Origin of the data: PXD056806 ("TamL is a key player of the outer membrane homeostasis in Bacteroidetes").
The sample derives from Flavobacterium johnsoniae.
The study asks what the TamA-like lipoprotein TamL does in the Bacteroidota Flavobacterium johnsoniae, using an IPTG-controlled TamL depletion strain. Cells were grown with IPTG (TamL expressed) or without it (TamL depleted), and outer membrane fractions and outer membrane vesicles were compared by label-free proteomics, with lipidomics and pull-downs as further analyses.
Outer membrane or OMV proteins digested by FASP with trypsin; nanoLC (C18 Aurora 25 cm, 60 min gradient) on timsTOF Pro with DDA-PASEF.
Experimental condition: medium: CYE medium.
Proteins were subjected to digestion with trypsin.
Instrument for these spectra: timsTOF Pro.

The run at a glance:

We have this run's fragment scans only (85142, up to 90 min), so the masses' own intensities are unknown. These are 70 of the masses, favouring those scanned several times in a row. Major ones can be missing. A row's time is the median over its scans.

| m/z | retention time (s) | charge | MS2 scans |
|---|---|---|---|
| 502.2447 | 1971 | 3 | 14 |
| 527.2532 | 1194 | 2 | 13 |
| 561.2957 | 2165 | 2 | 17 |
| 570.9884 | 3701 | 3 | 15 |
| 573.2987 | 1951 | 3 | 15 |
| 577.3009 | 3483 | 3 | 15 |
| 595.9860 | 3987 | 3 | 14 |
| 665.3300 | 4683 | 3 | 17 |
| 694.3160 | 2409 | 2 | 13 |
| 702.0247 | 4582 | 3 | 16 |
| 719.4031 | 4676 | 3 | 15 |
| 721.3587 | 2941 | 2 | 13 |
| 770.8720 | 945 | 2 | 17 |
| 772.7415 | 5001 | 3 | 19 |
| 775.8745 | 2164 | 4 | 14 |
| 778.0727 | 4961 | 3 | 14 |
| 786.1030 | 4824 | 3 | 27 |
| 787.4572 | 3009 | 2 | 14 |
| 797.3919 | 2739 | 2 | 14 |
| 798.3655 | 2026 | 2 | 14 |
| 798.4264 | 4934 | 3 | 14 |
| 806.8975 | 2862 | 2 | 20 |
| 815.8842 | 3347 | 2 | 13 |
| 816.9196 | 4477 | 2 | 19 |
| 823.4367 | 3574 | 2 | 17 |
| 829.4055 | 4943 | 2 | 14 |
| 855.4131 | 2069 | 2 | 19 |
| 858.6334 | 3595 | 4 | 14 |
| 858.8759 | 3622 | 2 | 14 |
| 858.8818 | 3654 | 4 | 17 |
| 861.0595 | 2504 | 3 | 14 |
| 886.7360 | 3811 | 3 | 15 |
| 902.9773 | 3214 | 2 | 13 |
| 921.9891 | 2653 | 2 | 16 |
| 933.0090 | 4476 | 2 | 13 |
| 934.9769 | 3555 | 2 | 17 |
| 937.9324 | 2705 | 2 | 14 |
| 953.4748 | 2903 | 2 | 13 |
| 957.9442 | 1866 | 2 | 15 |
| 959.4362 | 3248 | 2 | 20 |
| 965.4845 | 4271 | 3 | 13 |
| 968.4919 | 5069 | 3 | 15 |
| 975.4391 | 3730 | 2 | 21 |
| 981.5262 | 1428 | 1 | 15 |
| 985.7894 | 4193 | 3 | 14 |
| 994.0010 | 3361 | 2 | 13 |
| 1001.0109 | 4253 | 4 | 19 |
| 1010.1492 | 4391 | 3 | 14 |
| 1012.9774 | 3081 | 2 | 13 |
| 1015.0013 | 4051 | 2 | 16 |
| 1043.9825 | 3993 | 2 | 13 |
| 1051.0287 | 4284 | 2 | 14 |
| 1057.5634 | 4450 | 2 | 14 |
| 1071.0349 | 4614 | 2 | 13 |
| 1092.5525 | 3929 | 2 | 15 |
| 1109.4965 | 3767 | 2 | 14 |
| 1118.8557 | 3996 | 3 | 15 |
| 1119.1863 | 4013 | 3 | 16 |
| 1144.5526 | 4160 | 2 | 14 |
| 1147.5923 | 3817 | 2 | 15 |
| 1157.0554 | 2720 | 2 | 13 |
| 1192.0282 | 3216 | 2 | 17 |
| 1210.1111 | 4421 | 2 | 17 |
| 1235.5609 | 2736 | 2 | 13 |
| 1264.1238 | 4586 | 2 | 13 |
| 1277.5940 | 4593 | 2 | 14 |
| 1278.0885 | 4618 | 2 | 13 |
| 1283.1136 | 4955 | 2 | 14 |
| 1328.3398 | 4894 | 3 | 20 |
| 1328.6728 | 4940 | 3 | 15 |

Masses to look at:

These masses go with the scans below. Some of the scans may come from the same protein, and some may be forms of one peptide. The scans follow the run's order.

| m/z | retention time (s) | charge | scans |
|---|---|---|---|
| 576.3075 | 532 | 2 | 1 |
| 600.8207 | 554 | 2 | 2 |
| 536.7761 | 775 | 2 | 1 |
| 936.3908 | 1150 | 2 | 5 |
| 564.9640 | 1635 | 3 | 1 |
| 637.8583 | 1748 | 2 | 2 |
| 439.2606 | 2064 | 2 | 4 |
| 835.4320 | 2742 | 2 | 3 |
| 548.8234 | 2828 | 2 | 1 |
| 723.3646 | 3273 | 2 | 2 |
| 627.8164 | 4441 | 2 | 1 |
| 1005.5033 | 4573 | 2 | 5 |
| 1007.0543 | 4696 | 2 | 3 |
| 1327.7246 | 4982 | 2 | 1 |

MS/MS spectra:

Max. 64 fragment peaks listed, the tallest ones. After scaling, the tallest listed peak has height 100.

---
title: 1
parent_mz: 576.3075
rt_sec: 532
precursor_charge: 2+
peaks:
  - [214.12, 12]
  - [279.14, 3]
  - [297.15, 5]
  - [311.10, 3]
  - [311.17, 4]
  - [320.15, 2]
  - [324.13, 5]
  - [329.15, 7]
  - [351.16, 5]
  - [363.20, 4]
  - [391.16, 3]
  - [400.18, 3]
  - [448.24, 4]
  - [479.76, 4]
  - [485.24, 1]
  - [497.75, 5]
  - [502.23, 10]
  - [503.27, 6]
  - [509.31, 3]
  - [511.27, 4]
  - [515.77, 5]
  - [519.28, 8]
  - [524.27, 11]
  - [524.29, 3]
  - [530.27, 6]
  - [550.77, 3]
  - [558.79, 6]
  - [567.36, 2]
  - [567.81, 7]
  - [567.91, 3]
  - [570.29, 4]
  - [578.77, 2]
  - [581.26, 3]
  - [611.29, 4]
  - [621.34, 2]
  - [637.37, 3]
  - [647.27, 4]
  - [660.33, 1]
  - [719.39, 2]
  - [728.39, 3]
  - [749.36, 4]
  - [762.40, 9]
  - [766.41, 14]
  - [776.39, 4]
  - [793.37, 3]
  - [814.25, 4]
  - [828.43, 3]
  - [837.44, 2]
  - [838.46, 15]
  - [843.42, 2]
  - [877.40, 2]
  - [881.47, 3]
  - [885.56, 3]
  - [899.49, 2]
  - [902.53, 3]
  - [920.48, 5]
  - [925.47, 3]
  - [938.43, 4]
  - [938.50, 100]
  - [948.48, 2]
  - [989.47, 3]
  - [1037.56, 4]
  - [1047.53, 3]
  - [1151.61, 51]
Suggested sequence: NVTAEQAYKK, almost certain, 99%
Ions assigned: y4 (509.31) | y5 +Q (637.37) | y6 +E (766.41) | y7 +A (837.44) | y8 +T (938.50) | y9 +V (1037.56) | y9^2 (519.28) | b2 +NV (214.12) | b8 (877.40) | y8-H2O (920.48) | b3-H2O (297.15) | int AEQA (400.18)

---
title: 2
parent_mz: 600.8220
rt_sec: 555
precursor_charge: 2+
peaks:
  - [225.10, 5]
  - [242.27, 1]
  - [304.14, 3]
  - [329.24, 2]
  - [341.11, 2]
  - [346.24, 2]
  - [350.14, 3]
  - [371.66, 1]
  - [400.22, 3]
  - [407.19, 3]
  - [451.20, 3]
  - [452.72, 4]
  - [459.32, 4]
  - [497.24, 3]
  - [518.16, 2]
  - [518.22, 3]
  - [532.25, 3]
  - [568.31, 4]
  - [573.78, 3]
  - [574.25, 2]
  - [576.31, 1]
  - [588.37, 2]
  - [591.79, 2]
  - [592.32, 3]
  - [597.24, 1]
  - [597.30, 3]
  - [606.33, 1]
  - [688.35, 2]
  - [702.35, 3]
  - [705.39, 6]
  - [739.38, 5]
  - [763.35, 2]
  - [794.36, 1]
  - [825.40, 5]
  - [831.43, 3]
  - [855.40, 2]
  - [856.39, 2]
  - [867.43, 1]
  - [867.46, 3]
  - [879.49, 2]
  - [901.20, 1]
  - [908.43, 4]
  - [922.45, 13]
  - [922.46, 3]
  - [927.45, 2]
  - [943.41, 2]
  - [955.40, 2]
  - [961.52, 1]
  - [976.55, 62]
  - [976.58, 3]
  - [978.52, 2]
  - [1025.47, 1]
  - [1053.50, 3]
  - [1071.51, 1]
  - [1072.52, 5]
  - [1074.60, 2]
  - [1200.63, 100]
Suggested sequence: SHPQYEIAKK, almost certain, 99%
Ions assigned: y3 +AKK (346.24) | y4 +I (459.32) | y5 +E (588.37) | y7 +QY (879.49) | y8 +P (976.55) | b2 +SH (225.10) | b6^2 (371.66) | b7 +I (855.40) | b3-H2O (304.14) | b8-H2O (908.43) | parent (1200.63) | int PQYE (518.22) | int PQYEIA (702.35)

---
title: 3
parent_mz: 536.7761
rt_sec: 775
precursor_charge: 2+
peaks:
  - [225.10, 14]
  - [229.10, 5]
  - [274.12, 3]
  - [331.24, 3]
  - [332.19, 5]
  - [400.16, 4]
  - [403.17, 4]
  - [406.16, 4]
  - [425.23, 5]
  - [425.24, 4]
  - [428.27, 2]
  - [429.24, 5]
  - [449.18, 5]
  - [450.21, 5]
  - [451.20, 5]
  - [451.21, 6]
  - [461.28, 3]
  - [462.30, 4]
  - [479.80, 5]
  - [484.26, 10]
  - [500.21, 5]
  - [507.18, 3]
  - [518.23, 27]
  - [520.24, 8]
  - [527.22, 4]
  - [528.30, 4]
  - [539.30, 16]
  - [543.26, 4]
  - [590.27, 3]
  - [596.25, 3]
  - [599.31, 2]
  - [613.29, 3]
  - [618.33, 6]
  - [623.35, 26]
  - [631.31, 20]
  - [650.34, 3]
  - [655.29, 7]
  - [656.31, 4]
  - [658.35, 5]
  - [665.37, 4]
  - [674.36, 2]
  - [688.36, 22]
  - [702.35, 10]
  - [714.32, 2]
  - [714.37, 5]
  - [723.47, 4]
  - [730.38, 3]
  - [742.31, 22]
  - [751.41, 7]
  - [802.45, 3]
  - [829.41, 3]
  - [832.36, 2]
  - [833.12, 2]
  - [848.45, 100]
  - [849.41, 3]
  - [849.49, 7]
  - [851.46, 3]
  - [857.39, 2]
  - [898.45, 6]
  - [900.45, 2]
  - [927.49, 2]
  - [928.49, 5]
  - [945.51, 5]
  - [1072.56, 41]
Against scan 2, the neutral mass is about 128.09 Da lighter. Recurring here: that scan's b2. Shifted by that mass: scan 2's y4 to 331.24 (y3 here), y7 to 751.41 (y6 here), y8 to 848.45 (y7 here).
Suggested sequence: SHPQYEIAK, almost certain, 98%
Ions assigned: y3 +IAK (331.24) | y5 +YE (623.35) | y6 +Q (751.41) | y7 +P (848.45) | b2 +SH (225.10) | b4 +PQ (450.21) | b6 +YE (742.31) | y8-H2O^2 (484.26) | b5-NH3 (596.25) | a6 (714.32) | int PQYE (518.23) | int PQYEI (631.31) | int PQYEIA (702.35)

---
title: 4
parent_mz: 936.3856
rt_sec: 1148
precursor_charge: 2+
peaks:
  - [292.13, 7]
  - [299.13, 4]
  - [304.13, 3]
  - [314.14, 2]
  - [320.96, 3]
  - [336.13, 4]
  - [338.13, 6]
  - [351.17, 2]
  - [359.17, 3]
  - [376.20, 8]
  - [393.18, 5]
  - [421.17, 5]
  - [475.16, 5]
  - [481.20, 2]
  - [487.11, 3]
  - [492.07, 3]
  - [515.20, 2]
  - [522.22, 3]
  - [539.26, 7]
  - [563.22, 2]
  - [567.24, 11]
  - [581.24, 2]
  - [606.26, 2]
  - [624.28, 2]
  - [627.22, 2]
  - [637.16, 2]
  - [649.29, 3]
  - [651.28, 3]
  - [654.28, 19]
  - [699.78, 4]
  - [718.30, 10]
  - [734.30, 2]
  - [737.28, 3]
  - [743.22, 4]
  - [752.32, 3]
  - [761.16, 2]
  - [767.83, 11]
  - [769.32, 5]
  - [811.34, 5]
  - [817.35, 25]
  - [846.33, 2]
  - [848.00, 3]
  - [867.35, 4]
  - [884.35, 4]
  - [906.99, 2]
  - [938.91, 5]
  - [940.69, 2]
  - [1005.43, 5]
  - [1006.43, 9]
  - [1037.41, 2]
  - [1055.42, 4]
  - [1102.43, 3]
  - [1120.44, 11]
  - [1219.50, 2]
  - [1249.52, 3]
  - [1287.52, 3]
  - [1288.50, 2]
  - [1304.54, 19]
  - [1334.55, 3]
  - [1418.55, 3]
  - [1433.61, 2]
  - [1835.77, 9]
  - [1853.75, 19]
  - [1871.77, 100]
Suggested sequence: unidentified

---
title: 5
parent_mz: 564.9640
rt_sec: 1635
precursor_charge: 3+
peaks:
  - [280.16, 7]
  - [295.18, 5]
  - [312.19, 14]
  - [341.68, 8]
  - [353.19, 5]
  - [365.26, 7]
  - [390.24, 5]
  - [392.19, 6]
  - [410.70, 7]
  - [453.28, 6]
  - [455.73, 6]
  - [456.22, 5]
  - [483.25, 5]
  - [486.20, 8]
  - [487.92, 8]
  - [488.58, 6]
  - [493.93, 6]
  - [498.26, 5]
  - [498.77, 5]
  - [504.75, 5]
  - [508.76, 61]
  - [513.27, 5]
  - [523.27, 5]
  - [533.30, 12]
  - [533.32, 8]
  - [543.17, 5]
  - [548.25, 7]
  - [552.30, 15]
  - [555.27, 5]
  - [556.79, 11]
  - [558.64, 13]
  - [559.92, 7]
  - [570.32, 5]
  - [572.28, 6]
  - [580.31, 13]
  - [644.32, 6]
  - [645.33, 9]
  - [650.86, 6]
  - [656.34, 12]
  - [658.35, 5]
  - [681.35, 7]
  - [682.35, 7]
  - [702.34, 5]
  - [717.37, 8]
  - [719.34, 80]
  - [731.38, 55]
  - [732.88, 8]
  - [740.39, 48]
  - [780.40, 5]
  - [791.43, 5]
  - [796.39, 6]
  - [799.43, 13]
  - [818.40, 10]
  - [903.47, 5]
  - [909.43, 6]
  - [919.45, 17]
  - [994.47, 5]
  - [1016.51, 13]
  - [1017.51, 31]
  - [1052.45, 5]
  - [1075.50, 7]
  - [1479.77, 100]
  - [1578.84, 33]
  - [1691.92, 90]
Suggested sequence: not identified

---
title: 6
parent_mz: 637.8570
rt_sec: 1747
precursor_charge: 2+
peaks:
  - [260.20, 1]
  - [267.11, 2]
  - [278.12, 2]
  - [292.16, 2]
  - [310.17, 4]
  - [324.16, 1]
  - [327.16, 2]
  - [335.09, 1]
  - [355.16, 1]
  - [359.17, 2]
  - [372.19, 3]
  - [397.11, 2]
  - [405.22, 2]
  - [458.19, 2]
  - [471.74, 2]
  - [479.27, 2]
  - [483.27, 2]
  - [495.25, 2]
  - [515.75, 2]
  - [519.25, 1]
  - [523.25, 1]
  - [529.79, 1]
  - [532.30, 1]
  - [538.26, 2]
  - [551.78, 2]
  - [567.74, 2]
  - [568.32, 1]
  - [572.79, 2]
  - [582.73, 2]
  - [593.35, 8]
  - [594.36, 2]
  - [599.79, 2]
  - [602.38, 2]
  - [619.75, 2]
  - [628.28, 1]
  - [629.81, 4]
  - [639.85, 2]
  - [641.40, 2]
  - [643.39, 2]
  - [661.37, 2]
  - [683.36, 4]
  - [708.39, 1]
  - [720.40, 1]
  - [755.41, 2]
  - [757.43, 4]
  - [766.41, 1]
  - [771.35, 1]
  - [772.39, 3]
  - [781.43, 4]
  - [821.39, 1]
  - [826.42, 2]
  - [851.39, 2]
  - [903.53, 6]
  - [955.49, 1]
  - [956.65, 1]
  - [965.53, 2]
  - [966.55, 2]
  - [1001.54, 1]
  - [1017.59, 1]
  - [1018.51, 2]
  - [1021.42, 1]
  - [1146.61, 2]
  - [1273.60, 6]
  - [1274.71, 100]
Suggested sequence: KENPNVVLAYK, about even, 40% or KENPNVVAIYK, less likely, 15%
More than one sequence is compatible with the scan.
Ions assigned under the best match: y2 +YK (310.17) | y8 (903.53) | y9 +N (1017.59) | y10 +E (1146.61) | b3 +KEN (372.19) | b7 (781.43) | b9 +LA (965.53) | b9^2 (483.27) | y2-H2O (292.16) | b3-NH3 (355.16) | parent (1274.71)

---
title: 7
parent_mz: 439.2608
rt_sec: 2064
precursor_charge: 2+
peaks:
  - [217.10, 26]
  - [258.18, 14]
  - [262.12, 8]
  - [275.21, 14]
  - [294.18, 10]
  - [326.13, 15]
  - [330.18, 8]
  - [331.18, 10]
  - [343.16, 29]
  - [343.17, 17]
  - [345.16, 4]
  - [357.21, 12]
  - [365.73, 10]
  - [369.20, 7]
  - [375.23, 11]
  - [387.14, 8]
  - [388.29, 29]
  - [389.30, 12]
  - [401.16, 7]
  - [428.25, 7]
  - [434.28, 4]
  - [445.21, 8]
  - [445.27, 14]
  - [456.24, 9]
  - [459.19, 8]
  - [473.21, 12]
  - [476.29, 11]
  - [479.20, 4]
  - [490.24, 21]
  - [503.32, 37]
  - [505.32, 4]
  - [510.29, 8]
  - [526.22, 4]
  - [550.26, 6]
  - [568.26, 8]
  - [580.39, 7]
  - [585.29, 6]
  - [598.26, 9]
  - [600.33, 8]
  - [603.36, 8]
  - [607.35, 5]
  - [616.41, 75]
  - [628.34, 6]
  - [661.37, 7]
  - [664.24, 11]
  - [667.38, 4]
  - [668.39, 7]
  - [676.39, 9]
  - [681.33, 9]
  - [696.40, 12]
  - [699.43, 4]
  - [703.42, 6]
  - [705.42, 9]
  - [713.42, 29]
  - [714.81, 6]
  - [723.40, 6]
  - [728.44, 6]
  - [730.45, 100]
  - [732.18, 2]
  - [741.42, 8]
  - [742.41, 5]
Suggested sequence: FNLDIKK, highly likely, 95%
Ions assigned: y2 +KK (275.21) | y3 +I (388.29) | y4 +D (503.32) | y5 +L (616.41) | y6 +N (730.45) | y6^2 (365.73) | b2 +FN (262.12) | b4 +LD (490.24) | y2-NH3 (258.18) | y6-NH3 (713.42) | y6-NH3^2 (357.21) | b4-NH3 (473.21) | b5-H2O (585.29)

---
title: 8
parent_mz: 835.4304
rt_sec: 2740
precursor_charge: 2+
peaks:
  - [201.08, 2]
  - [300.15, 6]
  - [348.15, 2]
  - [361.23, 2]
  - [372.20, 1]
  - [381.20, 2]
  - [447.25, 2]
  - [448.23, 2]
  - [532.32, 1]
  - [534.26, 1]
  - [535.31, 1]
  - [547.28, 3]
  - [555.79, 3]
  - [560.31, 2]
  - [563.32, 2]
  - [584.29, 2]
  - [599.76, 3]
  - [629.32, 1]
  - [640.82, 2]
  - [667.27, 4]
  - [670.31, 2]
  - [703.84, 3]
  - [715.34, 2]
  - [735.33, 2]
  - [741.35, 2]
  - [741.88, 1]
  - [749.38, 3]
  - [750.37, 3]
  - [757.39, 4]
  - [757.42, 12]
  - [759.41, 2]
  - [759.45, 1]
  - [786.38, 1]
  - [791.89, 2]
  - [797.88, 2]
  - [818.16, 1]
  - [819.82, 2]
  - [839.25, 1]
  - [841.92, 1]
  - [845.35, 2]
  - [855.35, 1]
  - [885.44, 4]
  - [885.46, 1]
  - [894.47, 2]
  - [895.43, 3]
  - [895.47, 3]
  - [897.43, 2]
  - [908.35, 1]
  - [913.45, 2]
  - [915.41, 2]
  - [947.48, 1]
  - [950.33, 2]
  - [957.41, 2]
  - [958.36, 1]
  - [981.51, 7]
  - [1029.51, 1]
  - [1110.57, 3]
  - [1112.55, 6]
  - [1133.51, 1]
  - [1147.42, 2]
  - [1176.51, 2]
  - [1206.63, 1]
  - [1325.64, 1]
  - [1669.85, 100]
Suggested sequence: VAEFLESHPNVNSVK, almost certain, 99%
Ions assigned: y4 (447.25) | y7 +PNV (757.42) | y8 +H (894.47) | y9 +S (981.51) | y10 +E (1110.57) | y10^2 (555.79) | y13^2 +EFL (750.37) | b3 +VAE (300.15) | b5 +FL (560.31) | b8 +ESH (913.45) | y11-NH3 (1206.63) | y13-NH3^2 (741.88) | b8-H2O (895.43) | b13-H2O^2 (703.84) | parent (1669.85) | int HPNV (448.23)

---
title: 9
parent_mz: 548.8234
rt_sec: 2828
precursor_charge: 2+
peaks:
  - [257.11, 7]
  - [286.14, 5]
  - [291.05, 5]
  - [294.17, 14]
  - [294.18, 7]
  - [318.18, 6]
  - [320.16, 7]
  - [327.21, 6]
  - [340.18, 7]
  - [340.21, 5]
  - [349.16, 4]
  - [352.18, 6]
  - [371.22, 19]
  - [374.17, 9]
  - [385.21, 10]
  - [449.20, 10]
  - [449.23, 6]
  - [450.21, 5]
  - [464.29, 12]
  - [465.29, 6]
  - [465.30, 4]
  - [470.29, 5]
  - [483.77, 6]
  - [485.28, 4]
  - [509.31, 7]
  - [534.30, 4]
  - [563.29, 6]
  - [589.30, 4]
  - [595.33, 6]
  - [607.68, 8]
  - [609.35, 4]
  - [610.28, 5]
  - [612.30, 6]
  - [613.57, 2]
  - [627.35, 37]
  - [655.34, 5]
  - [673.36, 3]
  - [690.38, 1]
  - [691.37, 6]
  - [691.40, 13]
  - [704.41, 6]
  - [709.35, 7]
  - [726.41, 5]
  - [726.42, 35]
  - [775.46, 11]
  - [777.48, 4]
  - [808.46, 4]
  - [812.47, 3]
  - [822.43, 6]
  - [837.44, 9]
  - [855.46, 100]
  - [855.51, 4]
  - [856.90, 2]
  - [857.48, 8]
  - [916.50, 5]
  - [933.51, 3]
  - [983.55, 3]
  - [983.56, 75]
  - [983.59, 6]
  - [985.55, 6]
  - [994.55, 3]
Suggested sequence: IKEVYGIFK, almost certain, 99%
Ions assigned: y2 +FK (294.18) | y4 +GI (464.29) | y5 +Y (627.35) | y6 +V (726.42) | y7 +E (855.46) | y8 +K (983.56) | b3 +IKE (371.22) | b4 +V (470.29) | b6 +YG (690.38) | y7-H2O (837.44) | y8-NH3^2 (483.77) | b6-NH3 (673.36) | b8-NH3 (933.51) | int GIF (318.18) | int VYG (320.16)

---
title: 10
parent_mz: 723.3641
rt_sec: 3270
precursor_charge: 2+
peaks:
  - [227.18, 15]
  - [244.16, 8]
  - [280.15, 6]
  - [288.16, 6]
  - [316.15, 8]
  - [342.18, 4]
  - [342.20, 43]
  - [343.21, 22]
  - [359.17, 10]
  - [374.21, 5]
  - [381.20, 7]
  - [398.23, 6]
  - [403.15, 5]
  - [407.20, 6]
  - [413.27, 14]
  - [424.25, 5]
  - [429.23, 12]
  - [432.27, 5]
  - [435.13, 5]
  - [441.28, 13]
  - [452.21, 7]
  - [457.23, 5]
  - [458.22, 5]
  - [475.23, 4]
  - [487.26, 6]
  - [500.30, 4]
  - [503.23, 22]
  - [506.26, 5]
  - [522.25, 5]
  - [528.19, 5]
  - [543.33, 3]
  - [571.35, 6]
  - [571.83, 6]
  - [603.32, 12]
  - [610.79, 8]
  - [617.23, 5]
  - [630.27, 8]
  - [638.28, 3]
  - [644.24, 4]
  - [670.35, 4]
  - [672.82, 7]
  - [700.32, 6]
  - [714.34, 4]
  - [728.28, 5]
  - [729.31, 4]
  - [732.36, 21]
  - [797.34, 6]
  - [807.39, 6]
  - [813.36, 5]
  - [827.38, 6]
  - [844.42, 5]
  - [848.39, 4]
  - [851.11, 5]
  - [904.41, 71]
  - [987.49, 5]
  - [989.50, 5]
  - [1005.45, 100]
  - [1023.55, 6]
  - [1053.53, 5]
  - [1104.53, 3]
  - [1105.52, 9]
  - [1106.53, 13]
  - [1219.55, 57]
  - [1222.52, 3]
Suggested sequence: IIDVTGDEPVEMK, almost certain, 99%
Ions assigned: y3 +EMK (407.20) | y4 +V (506.26) | y5 +P (603.32) | y6 +E (732.36) | y8 +GD (904.41) | y9 +T (1005.45) | y9^2 (503.23) | y10 +V (1104.53) | y11 +D (1219.55) | b2 +II (227.18) | b3 +D (342.20) | b4 +V (441.28) | y6-H2O (714.34) | a4 (413.27) | int TGDE (403.15) | int IDVT (429.23)

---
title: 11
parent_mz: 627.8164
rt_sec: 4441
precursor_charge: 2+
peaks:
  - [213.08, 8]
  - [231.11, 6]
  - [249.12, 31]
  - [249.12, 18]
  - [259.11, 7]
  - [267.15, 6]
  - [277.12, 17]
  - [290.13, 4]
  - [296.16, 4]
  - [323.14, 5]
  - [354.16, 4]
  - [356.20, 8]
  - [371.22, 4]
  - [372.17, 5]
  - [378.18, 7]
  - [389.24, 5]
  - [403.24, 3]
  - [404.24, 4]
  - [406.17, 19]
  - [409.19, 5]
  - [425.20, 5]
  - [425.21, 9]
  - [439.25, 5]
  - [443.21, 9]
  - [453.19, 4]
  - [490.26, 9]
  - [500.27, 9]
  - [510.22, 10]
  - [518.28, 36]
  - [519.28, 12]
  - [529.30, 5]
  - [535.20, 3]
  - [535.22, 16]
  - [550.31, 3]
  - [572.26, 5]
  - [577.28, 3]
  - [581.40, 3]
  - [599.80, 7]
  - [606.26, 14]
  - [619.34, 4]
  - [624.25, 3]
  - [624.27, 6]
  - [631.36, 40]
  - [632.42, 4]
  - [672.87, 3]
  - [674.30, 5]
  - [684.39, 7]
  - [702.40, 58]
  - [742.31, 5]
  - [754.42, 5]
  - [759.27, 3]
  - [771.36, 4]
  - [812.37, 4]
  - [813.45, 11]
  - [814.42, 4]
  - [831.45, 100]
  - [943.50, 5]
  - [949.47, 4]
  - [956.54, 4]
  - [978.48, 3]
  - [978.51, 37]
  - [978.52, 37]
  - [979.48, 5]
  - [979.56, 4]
Suggested sequence: EFFEAIEELK, almost certain, 99%
Ions assigned: y3 +ELK (389.24) | y4 +E (518.28) | y5 +I (631.36) | y6 +A (702.40) | y7 +E (831.45) | y8 +F (978.51) | b2 +EF (277.12) | b5 +FEA (624.27) | y4-H2O (500.27) | y6-H2O (684.39) | y7-H2O (813.45) | y7-NH3 (814.42) | b2-H2O (259.11) | b3-H2O (406.17) | b4-H2O (535.22) | b5-H2O (606.26) | a2 (249.12) | int EAIE (443.21)

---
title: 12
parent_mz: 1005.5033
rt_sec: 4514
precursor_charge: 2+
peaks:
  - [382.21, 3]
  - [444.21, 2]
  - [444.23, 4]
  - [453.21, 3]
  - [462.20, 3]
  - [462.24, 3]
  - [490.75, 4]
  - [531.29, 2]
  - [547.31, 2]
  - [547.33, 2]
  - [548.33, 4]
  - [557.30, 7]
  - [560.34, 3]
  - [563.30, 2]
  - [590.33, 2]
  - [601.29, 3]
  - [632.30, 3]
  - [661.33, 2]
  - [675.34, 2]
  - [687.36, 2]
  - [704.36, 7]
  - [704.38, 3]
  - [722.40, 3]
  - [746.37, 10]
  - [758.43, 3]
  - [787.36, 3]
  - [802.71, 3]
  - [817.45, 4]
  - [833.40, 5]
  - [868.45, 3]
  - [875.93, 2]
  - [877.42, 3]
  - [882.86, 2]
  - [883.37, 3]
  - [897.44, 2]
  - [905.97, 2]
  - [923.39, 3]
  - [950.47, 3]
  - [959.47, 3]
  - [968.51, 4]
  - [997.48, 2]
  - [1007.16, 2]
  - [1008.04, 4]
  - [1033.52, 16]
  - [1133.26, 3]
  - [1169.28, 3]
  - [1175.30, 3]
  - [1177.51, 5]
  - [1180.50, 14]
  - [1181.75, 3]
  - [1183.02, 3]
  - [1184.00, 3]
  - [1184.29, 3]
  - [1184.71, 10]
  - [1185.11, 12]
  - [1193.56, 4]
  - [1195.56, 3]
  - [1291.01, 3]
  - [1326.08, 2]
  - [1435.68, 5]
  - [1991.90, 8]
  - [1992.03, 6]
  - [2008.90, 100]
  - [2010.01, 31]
Suggested sequence: FLNSIELC[Carbamidomethyl]SLSANIGDTR, highly likely, 90%
Ions assigned: y6 (675.34) | y7 +A (746.37) | y8 +S (833.40) | y10 +SL (1033.52) | y11 +C[Carbamidomethyl] (1193.56) | y13 +EL (1435.68) | b4 (462.24) | b6 +IE (704.36) | b7 +L (817.45) | b4-H2O (444.23) | b5-H2O (557.30) | b8-H2O (959.47)

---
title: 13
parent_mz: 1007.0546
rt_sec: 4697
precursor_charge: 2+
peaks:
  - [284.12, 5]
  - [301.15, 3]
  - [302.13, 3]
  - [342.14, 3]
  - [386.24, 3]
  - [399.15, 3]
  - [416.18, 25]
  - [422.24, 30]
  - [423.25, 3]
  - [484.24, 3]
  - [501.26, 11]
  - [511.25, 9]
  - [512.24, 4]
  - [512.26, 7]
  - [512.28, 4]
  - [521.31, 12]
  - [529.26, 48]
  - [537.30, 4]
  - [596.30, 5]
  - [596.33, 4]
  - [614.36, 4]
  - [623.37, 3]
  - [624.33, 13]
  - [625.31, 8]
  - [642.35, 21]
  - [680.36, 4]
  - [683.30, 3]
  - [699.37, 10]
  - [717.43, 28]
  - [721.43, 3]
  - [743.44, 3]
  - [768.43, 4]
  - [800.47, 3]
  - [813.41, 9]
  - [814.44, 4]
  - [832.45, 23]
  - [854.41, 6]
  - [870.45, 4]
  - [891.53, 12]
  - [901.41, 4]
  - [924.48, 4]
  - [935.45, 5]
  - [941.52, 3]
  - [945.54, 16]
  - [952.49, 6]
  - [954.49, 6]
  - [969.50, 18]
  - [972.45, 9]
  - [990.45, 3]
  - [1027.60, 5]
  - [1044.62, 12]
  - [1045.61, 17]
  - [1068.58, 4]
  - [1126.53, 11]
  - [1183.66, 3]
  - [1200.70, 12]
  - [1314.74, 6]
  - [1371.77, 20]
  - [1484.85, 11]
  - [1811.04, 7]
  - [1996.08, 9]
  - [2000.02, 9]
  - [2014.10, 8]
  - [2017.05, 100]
Suggested sequence: DSVNIIGNGVVIDPVVFQK, almost certain, 99%
Ions assigned: y3 +FQK (422.24) | y4 +V (521.31) | y6 +PV (717.43) | y7 +D (832.45) | y8 +I (945.54) | y9 +V (1044.62) | y11 +GV (1200.70) | y12 +N (1314.74) | y13 +G (1371.77) | y14 +I (1484.85) | y17 +VNI (1811.04) | b3 +DSV (302.13) | b4 +N (416.18) | b5 +I (529.26) | b6 +I (642.35) | b7 +G (699.37) | b8 +N (813.41) | b10 +GV (969.50) | b11 +V (1068.58) | y11-NH3 (1183.66) | b3-H2O (284.12) | b4-NH3 (399.15) | b5-H2O (511.25) | b5-NH3 (512.24) | b6-H2O (624.33) | b6-NH3 (625.31) | a6 (614.36) | int SVN (301.15)

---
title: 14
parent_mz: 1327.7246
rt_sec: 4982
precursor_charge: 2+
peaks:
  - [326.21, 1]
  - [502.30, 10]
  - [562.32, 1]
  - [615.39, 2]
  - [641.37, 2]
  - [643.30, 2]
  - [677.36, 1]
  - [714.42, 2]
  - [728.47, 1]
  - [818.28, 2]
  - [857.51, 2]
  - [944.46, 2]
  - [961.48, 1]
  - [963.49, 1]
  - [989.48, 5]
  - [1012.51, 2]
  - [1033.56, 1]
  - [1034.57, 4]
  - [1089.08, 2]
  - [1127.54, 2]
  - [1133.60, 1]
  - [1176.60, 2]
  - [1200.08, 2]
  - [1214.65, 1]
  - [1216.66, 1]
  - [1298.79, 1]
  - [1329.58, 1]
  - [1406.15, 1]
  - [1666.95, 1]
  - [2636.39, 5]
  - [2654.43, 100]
Suggested sequence: ILYAESPTNPGVDVIDLELLGNIAK, highly likely, 90%
Ions assigned: y5 (502.30) | y6 +L (615.39) | y7 +L (728.47) | y8 +E (857.51) | y23^2 (1214.65) | b6 (677.36) | b9 +PTN (989.48) | y21-NH3^2 (1089.08) | parent (2654.43)

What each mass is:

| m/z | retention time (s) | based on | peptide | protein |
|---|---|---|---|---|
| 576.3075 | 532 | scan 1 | NVTAEQAYKK | Uncharacterized damage-inducible protein DinB (Forms a four-helix bundle) (A0A1M5JE78) |
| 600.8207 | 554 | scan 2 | SHPQYEIAKK | metZ |
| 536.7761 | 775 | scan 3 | SHPQYEIAK | metZ |
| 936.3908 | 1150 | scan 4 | unassigned | - |
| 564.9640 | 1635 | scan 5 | unassigned | - |
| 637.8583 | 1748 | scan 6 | KENPNVVLAYK (only a guess) | - |
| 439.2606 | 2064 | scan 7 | FNLDIKK | purA |
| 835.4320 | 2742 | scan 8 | VAEFLESHPNVNSVK | metZ |
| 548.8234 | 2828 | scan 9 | IKEVYGIFK | purA |
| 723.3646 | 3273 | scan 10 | IIDVTGDEPVEMK | 2,3,4,5-tetrahydropyridine-2,6-dicarboxylate N-succinyltransferase (A5FGW7) |
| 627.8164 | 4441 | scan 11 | EFFEAIEELK | purA |
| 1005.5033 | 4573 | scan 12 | FLNSIELC[Carbamidomethyl]SLSANIGDTR | metZ |
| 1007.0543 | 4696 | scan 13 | DSVNIIGNGVVIDPVVFQK | purA |
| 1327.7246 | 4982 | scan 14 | ILYAESPTNPGVDVIDLELLGNIAK | metZ |

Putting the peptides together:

- Scans 2, 3, 8, 12 and 14: 5 peptides of O-succinylhomoserine sulfhydrylase (metZ, A5FJU8). These scans cover residues 150-174, 271-285, 291-300 and 323-340 of its 390 residues.
- Scans 7, 9, 11 and 13: 4 peptides of Adenylosuccinate synthetase (purA, A5FHR3). These scans cover residues 63-81, 89-95, 188-197 and 259-267 of its 423 residues.